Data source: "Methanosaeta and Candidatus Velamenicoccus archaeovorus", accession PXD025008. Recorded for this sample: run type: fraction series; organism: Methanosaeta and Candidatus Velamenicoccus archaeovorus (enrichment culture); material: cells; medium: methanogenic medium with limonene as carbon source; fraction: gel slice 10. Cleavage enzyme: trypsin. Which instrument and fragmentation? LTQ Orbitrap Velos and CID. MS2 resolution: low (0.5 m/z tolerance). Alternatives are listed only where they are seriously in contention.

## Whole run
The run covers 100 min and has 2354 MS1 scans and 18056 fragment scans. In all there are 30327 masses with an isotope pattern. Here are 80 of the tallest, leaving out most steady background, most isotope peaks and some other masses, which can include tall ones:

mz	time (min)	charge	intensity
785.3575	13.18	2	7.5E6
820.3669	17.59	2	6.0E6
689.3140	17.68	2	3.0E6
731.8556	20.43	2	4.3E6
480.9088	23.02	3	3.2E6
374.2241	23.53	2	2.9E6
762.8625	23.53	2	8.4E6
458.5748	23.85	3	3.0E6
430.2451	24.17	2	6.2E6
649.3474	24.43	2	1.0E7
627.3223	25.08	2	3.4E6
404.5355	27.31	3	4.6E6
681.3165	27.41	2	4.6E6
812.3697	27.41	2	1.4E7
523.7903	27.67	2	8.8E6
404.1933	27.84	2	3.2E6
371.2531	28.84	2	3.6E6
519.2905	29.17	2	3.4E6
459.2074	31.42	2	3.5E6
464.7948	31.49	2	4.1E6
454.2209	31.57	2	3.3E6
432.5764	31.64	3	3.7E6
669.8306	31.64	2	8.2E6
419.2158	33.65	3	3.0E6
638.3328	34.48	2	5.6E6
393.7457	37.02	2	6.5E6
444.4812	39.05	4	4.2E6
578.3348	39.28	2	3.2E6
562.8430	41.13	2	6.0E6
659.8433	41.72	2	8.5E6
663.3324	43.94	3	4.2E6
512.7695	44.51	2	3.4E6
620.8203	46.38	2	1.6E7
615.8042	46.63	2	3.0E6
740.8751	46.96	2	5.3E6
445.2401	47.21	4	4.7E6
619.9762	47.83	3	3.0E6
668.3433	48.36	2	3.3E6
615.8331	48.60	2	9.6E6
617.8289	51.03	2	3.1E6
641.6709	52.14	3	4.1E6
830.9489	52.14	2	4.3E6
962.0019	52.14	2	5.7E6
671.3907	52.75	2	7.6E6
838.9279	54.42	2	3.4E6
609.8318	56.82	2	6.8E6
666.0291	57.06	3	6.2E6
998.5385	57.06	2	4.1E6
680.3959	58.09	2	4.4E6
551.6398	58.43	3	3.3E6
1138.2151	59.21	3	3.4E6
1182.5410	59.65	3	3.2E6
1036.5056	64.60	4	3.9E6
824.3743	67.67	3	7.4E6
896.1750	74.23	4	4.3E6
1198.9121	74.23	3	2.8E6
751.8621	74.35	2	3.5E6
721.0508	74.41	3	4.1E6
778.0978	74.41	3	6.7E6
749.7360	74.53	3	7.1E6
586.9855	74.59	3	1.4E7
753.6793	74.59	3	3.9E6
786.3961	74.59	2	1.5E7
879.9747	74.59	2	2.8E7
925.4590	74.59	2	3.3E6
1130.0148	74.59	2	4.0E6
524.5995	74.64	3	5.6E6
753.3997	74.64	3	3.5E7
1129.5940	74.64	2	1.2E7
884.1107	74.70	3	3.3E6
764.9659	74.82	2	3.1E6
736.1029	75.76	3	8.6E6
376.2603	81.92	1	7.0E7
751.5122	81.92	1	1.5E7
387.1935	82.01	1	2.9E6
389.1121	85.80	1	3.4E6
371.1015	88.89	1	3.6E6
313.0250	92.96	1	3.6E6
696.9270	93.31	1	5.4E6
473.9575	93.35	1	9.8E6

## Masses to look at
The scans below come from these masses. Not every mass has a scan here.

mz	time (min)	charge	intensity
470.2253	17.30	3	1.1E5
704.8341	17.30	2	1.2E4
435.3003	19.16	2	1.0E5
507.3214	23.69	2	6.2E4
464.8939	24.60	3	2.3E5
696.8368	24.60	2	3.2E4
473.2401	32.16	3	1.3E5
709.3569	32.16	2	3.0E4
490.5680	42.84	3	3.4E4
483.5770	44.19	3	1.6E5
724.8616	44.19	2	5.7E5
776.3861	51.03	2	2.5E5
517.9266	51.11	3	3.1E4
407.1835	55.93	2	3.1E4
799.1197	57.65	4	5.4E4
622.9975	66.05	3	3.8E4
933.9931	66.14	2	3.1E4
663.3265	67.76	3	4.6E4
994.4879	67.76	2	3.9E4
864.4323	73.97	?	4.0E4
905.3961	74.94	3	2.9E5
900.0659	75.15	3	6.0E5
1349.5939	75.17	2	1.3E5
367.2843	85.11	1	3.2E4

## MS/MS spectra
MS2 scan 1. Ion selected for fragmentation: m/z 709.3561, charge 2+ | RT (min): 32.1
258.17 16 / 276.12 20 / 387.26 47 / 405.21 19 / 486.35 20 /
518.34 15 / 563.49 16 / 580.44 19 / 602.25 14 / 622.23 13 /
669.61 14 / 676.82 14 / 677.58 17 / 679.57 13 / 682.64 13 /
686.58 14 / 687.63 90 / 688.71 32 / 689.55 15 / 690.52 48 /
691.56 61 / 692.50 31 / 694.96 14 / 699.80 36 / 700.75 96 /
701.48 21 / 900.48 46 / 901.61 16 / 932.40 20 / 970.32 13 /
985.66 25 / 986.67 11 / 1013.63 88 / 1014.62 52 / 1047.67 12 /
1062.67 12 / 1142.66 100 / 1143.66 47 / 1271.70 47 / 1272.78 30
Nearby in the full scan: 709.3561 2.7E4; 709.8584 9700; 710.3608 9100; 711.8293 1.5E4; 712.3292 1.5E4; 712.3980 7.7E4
Likeliest peptide: TLRDNNWIEEK
Reliability: 0.99
Marked peaks: 258.17: y2-H2O, 276.12: y2, 387.26: y3-H2O, 405.21: y3, 486.35: b4, 518.34: y4, 602.25: y9++, 700.75: precursor-H2O++, 900.48: b7, 901.61: b7 iso1, 932.40: y7, 1013.63: b8, 1014.62: b8 iso1, 1047.67: y8, 1142.66: b9, 1143.66: b9 iso1, 1271.70: b10, 1272.78: b10 iso1

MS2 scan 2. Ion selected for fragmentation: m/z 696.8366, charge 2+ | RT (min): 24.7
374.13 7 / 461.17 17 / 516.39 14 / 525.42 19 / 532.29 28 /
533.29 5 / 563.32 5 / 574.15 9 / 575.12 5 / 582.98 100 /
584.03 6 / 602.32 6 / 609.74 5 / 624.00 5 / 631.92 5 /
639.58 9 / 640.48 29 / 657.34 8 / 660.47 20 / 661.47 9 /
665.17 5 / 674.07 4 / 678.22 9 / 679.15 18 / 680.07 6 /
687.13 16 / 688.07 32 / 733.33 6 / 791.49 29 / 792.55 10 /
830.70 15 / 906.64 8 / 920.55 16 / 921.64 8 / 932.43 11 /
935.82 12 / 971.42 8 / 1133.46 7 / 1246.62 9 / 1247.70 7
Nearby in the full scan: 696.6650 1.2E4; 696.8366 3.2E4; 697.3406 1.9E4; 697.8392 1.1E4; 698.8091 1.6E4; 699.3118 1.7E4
Likeliest peptide: LDDEEMKASNIK
Reliability: 0.99
Marked peaks: 374.13: y3, 461.17: y4 or y8++, 516.39: y9-H2O++, 525.42: y9++, 532.29: y5, 533.29: y5 iso1, 582.98: y10++, 602.32: b5, 624.00: b11++, 640.48: y11++, 660.47: y6, 661.47: y6 iso1, 688.07: precursor-H2O++, 733.33: b6, 791.49: y7, 792.55: y7 iso1, 920.55: y8, 921.64: y8 iso1, 932.43: b8, 1133.46: b10, 1246.62: b11, 1247.70: b11 iso1

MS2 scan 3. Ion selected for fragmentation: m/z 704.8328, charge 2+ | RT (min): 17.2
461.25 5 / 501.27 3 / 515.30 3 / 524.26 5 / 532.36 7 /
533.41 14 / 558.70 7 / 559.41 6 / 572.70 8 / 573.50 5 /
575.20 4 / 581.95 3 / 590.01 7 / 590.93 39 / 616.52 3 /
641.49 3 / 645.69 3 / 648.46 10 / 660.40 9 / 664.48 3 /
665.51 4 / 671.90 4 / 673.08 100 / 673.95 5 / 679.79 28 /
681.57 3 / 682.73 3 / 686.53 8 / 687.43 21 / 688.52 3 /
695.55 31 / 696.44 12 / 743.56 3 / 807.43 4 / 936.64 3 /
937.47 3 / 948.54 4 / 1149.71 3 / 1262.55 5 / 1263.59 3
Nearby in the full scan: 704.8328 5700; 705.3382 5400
Against scan 2, this peptide measures about 15.99 Da heavier. Shared peaks include that scan's y5 and y6. Moved by the same mass, divided by the ion's charge: that scan's b11 to 1262.55, y7 to 807.43, y9++ to 533.41, y10++ to 590.93, y11++ to 648.46.
Likeliest peptide: LDDEEM[Oxidation]KASNIK
Reliability: 0.99
Marked peaks: 461.25: y4, 515.30: y5-NH3, 532.36: y5, 533.41: y9++, 590.93: y10++, 648.46: y11++, 660.40: y6, 695.55: precursor-H2O++, 807.43: y7, 1262.55: b11, 1263.59: b11 iso1

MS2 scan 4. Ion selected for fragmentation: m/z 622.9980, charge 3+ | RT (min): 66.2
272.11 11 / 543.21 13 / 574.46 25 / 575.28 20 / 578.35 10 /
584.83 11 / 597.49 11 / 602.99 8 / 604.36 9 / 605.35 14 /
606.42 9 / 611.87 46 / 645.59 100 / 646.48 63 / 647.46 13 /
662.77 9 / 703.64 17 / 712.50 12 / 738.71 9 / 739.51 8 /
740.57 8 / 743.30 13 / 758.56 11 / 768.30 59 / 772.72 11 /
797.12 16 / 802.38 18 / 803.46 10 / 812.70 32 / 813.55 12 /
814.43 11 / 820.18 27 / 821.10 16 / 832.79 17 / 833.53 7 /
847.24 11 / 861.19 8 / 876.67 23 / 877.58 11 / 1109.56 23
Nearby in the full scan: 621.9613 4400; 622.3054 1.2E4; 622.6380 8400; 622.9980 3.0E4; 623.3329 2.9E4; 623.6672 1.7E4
Likeliest peptide: ILAIDADPDANLADALGAK
Reliability: 0.90
Marked peaks: 574.46: y6, 578.35: y12++, 597.49: b6, 602.99: b12-H2O++, 611.87: b12++, 645.59: y7, 712.50: b7, 758.56: y8, 797.12: b16++, 861.19: b18++, 1109.56: b11

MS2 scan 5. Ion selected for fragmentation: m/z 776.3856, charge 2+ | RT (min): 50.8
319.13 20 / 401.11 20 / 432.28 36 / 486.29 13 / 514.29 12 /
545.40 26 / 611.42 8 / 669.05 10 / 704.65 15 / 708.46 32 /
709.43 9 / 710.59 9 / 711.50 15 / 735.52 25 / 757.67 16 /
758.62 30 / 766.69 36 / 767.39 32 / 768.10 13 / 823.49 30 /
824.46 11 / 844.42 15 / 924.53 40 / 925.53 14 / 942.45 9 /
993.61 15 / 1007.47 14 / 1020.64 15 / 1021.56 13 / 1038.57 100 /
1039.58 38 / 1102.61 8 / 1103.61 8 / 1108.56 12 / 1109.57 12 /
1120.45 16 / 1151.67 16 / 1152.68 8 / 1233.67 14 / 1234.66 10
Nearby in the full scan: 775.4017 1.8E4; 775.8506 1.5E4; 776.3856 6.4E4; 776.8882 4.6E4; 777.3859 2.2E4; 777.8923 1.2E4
Likeliest peptide: IGDDINTDYIISGR
Reliability: 0.99
Marked peaks: 319.13: y3, 401.11: b4, 432.28: y4, 486.29: a5, 514.29: b5, 545.40: y5, 611.42: b6-NH3, 708.46: y6, 709.43: y6 iso1, 767.39: precursor-H2O++, 823.49: y7, 824.46: y7 iso1, 844.42: b8, 924.53: y8, 925.53: y8 iso1, 1007.47: b9, 1020.64: y9-H2O, 1038.57: y9, 1039.58: y9 iso1, 1102.61: b10-H2O, 1103.61: b10-NH3, 1120.45: b10, 1151.67: y10, 1152.68: y10 iso1, 1233.67: b11, 1234.66: b11 iso1

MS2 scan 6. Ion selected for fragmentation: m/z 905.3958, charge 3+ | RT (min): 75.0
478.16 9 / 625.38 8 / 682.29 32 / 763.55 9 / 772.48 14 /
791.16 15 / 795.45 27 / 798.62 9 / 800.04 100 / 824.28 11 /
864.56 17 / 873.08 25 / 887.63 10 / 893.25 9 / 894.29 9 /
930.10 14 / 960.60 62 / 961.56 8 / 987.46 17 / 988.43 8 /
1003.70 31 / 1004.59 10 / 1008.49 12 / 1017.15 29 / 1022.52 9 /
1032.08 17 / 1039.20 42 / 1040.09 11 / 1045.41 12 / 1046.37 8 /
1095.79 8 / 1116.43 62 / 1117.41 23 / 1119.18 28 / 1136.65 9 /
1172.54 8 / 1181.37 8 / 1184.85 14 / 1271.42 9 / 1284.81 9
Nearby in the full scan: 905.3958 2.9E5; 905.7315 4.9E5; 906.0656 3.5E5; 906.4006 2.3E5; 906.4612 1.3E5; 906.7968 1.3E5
Likeliest peptide: VM[Oxidation]ADDFEYEPWGSYNVIGFMAEK
Reliability: 0.90
Marked peaks: 478.16: y4, 625.38: y5, 682.29: y6, 772.48: b13++, 795.45: y7, 800.04: y14++, 824.28: b7, 864.56: y15++, 960.60: b16++, 987.46: b8, 988.43: b8 iso1, 1008.49: y9, 1017.15: b17++, 1045.41: b18++, 1116.43: b9, 1117.41: b9 iso1, 1119.18: b19++, 1184.85: b20++, 1284.81: b22++

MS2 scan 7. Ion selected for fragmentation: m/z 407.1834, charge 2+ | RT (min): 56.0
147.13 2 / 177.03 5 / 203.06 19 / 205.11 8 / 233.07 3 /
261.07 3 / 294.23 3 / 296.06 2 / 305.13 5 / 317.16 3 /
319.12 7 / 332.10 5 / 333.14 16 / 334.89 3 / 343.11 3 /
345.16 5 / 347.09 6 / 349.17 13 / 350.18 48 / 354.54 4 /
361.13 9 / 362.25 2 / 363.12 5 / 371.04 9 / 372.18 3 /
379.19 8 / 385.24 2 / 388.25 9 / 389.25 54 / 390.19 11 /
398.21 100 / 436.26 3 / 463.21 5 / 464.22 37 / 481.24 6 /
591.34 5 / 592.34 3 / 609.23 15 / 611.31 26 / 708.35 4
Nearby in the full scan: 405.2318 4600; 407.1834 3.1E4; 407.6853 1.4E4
Likeliest peptide: GFQMFPS
Reliability: 0.99
Marked peaks: 177.03: a2, 203.06: y2, 205.11: b2, 305.13: a3, 332.10: y3-H2O, 333.14: b3, 350.18: y3, 398.21: precursor-H2O++, 436.26: a4, 463.21: y4-H2O, 464.22: b4, 481.24: y4, 591.34: y5-H2O, 609.23: y5, 611.31: b5, 708.35: b6

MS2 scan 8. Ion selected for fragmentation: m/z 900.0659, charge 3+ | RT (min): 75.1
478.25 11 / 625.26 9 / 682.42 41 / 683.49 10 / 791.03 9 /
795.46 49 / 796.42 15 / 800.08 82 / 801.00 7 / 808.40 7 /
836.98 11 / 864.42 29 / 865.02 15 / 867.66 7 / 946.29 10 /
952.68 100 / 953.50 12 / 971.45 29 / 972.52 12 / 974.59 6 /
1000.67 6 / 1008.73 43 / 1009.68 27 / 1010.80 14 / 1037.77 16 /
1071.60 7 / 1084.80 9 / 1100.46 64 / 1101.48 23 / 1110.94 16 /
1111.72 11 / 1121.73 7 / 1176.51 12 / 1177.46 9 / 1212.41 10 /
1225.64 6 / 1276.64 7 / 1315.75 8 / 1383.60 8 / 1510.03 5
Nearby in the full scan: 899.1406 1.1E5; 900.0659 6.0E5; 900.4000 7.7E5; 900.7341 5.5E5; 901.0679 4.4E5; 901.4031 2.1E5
Compared with scan 6, this peptide measures about 15.99 Da lighter. Recurring here: that scan's y4, y5, y6, y7, y14++ and y15++. Shifted by that mass, divided by the ion's charge: scan 6's b7 to 808.40, b8 to 971.45, b9 to 1100.46, b16++ to 952.68, b18++ to 1037.77.
Likeliest peptide: VMADDFEYEPWGSYNVIGFMAEK
Reliability: 0.90
Marked peaks: 478.25: y4, 625.26: y5, 682.42: y6, 683.49: y6 iso1, 791.03: y14-H2O++, 795.46: y7, 796.42: y7 iso1, 800.08: y14++, 808.40: b7, 836.98: b14-H2O++, 864.42: y15++, 946.29: y16++, 952.68: b16++, 971.45: b8, 972.52: b8 iso1, 1008.73: y9 or b17++, 1037.77: b18++, 1100.46: b9, 1101.48: b9 iso1, 1110.94: b19++, 1176.51: b20++, 1212.41: b21++, 1225.64: y21-H2O++, 1276.64: b22++, 1315.75: y12, 1383.60: b11

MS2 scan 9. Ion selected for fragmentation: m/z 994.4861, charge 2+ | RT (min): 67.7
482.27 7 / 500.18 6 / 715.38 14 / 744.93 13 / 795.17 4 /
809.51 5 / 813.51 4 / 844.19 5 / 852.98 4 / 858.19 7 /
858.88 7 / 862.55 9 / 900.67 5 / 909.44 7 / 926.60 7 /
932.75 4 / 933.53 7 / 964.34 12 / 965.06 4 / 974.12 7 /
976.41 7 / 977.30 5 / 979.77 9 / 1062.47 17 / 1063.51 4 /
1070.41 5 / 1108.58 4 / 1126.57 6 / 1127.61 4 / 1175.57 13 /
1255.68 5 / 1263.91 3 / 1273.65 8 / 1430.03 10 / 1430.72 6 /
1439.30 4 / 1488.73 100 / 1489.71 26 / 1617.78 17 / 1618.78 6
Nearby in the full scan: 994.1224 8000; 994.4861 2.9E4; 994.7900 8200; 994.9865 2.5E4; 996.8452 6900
Likeliest peptide: GITVEPSEIEAFYNQYK
Reliability: 0.99
Marked peaks: 482.27: b5-H2O, 500.18: b5, 715.38: y5, 744.93: y12++, 809.51: y13++, 813.51: b8, 858.88: y14++, 862.55: y6, 926.60: b9, 933.53: y7, 1062.47: y8, 1063.51: y8 iso1, 1108.58: b11-H2O, 1126.57: b11, 1127.61: b11 iso1, 1175.57: y9, 1255.68: b12-H2O, 1273.65: b12, 1488.73: y12, 1489.71: y12 iso1, 1617.78: y13, 1618.78: y13 iso1

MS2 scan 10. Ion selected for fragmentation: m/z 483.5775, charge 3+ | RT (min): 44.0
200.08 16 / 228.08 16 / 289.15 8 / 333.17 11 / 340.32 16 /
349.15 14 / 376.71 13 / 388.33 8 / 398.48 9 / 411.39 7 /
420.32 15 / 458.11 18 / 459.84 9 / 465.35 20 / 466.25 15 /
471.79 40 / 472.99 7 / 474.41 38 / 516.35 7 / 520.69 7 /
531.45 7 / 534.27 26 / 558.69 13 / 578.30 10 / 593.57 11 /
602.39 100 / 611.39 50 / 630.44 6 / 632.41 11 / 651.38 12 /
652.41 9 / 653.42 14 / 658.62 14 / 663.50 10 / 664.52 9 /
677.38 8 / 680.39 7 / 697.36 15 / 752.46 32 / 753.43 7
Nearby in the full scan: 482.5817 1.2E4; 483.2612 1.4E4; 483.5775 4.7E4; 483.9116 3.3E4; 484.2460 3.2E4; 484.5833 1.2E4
Likeliest peptide: NIYVYVYNSGTR
Reliability: 0.99
Marked peaks: 200.08: a2, 228.08: b2, 333.17: y3, 340.32: y6-H2O++, 349.15: y6++, 376.71: b6++, 420.32: y4, 516.35: y5-H2O, 534.27: y5, 578.30: b10-H2O++, 602.39: y10-H2O++, 611.39: y10++, 653.42: b5, 680.39: y6-NH3, 697.36: y6, 752.46: b6, 753.43: b6 iso1

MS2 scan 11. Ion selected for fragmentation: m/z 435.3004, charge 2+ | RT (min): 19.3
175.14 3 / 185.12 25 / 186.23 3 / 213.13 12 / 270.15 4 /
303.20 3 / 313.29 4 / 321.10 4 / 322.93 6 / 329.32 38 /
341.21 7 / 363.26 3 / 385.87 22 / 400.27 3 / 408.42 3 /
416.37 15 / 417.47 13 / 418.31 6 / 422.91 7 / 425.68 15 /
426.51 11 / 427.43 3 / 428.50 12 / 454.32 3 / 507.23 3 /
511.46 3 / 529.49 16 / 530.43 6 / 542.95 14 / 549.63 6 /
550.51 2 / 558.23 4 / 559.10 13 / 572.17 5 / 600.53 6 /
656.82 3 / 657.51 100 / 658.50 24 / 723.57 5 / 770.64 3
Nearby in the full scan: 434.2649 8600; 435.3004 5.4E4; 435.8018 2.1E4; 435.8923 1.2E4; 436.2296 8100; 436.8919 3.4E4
Likeliest peptide: VIGAIIRK
Reliability: 0.99
Marked peaks: 185.12: a2, 213.13: b2, 270.15: b3, 303.20: y2, 313.29: a4, 329.32: y6++, 341.21: b4, 385.87: y7++, 416.37: y3, 454.32: b5, 511.46: y4-H2O, 529.49: y4, 530.43: y4 iso1, 600.53: y5, 657.51: y6, 658.50: y6 iso1, 723.57: b7, 770.64: y7

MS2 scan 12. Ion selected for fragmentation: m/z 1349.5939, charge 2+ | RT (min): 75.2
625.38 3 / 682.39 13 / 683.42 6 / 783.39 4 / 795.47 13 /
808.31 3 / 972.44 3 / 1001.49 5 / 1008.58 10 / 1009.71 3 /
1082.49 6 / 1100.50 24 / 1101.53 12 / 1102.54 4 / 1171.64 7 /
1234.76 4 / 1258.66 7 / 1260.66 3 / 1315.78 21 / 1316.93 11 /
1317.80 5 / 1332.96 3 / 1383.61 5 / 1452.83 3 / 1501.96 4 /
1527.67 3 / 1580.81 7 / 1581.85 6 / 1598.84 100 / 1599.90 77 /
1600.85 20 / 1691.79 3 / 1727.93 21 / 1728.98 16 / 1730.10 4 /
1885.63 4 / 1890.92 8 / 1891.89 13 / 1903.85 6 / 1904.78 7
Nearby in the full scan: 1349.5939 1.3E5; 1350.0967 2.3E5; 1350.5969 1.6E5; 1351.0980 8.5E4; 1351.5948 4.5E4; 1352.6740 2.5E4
The same neutral mass as scan 8, at another charge and at about the same time. The peaks in common include that scan's b7, b9, b11, y5, y6, y7 and y12.
Likeliest peptide: VMADDFEYEPWGSYNVIGFMAEK
Reliability: 0.99
Marked peaks: 625.38: y5, 682.39: y6, 683.42: y6 iso1, 795.47: y7, 808.31: b7, 1001.49: y17-H2O++, 1008.58: y9, 1009.71: y9 iso1, 1082.49: b9-H2O, 1100.50: b9, 1101.53: b9 iso1, 1171.64: y10, 1234.76: y21++, 1258.66: y11, 1315.78: y12, 1316.93: y12 iso1, 1383.61: b11, 1527.67: b13, 1580.81: y14-H2O, 1598.84: y14, 1599.90: y14 iso1, 1727.93: y15, 1728.98: y15 iso1, 1890.92: y16, 1903.85: b16, 1904.78: b16 iso1

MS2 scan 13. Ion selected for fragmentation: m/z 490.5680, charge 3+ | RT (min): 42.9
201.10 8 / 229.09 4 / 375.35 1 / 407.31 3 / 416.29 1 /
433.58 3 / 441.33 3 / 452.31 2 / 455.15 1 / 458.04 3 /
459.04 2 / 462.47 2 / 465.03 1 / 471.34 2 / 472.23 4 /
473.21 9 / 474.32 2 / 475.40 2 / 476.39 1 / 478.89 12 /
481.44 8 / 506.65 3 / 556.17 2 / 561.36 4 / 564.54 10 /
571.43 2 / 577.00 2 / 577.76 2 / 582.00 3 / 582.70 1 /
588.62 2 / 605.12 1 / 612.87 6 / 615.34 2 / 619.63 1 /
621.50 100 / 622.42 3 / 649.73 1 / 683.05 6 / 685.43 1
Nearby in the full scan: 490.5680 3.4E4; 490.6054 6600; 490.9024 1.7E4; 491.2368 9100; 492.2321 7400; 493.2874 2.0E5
Likeliest peptide: DLNDAQKEDFFK
Reliability: 0.99
Marked peaks: 201.10: a2, 229.09: b2, 407.31: y6++, 441.33: y3, 564.54: y9++, 621.50: y10++

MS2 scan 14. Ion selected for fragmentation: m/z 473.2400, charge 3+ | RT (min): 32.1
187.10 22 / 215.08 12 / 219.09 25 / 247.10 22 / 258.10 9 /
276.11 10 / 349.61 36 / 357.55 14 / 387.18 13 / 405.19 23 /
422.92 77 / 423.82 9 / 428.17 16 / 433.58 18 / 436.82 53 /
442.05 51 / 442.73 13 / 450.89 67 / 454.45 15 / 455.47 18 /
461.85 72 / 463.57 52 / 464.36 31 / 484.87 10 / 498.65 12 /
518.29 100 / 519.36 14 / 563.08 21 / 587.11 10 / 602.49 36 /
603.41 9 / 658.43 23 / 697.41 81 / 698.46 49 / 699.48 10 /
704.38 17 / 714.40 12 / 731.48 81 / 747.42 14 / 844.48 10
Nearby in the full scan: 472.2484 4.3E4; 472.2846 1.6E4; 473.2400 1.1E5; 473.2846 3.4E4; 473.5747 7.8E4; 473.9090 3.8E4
The same neutral mass as scan 1, at another charge and at about the same time. Shared peaks include scan 1's y2, y3, y4 and y9++.
Likeliest peptide: TLRDNNWIEEK
Reliability: 0.99
Marked peaks: 187.10: a2, 215.08: b2, 258.10: y2-H2O, 276.11: y2, 357.55: b6++, 387.18: y3-H2O, 405.19: y3, 450.89: b7++, 518.29: y4, 519.36: y4 iso1, 602.49: y9++, 704.38: y5, 714.40: b6

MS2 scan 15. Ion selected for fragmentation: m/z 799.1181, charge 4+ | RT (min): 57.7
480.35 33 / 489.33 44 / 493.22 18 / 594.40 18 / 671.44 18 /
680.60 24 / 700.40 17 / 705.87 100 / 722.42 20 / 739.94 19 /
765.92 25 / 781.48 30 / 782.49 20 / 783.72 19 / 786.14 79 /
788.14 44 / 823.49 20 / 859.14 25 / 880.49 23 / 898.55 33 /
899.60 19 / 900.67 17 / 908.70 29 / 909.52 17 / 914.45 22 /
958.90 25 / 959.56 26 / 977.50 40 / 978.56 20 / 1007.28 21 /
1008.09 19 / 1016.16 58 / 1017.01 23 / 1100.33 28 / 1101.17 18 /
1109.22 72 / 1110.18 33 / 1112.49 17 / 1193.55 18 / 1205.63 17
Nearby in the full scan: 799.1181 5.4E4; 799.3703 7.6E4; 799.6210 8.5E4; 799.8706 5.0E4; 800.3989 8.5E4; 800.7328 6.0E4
Likeliest peptide: AFTGLHGN[Deamidated]GTLDSSGNADVTNWPGTGATGGGFR
Reliability: 0.60
Close rivals: AFTGLHGNGTLDSSGN[Deamidated]ADVTNWPGTGATGGGFR, 0.10
Marked peaks for the first candidate: 489.33: y11++, 493.22: y5, 594.40: y6, 680.60: b14++, 722.42: y8, 765.92: b16++, 781.48: b8-H2O, 782.49: b8-H2O iso1, 823.49: y9, 859.14: b18++, 880.49: y10, 908.70: b19++, 958.90: b20++ or y30+++, 977.50: y11, 978.56: y11 iso1, 1016.16: b21++, 1109.22: b22++

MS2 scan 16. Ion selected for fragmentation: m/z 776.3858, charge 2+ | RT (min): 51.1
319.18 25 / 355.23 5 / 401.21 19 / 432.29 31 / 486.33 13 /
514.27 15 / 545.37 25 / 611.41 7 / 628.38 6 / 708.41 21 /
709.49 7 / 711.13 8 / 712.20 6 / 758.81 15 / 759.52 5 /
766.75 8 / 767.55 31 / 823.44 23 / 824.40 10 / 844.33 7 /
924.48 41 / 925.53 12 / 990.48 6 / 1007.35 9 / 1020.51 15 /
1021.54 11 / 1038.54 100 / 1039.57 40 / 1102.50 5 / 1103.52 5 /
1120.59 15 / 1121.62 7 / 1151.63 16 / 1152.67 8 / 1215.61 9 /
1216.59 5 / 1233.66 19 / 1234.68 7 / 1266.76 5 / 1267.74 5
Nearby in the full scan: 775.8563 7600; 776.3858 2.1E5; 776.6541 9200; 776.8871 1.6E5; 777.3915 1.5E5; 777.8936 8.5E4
Same precursor as scan 5 and at about the same time. Shared peaks include scan 5's y3, y4, y5, y6, y7, y8, y9 and y10.
Likeliest peptide: IGDDINTDYIISGR
Reliability: 0.99
Marked peaks: 319.18: y3, 401.21: b4, 432.29: y4, 486.33: a5, 514.27: b5, 545.37: y5, 611.41: b6-NH3, 628.38: b6, 708.41: y6, 709.49: y6 iso1, 767.55: precursor-H2O++, 823.44: y7, 824.40: y7 iso1, 844.33: b8, 924.48: y8, 925.53: y8 iso1, 990.48: b9-NH3, 1007.35: b9, 1020.51: y9-H2O, 1038.54: y9, 1039.57: y9 iso1, 1102.50: b10-H2O, 1103.52: b10-NH3, 1120.59: b10, 1121.62: b10 iso1, 1151.63: y10, 1152.67: y10 iso1, 1215.61: b11-H2O, 1233.66: b11, 1234.68: b11 iso1, 1266.76: y11, 1267.74: y11 iso1

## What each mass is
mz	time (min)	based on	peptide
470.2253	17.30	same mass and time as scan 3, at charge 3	LDDEEM[Oxidation]KASNIK
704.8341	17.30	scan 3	LDDEEM[Oxidation]KASNIK
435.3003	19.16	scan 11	VIGAIIRK
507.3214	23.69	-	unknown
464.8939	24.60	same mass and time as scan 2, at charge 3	LDDEEMKASNIK
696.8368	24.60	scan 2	LDDEEMKASNIK
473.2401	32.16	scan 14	TLRDNNWIEEK
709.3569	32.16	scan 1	TLRDNNWIEEK
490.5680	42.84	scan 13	DLNDAQKEDFFK
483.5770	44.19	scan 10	NIYVYVYNSGTR
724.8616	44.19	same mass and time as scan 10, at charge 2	NIYVYVYNSGTR
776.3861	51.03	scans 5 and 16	IGDDINTDYIISGR
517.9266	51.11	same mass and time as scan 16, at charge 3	IGDDINTDYIISGR
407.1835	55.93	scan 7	GFQMFPS
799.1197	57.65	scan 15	AFTGLHGN[Deamidated]GTLDSSGNADVTNWPGTGATGGGFR (uncertain)
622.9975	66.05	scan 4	ILAIDADPDANLADALGAK
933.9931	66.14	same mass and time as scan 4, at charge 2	ILAIDADPDANLADALGAK
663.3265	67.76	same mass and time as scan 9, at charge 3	GITVEPSEIEAFYNQYK
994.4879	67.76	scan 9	GITVEPSEIEAFYNQYK
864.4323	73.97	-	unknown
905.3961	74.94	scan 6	VM[Oxidation]ADDFEYEPWGSYNVIGFMAEK
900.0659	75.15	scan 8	VMADDFEYEPWGSYNVIGFMAEK
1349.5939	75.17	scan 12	VMADDFEYEPWGSYNVIGFMAEK
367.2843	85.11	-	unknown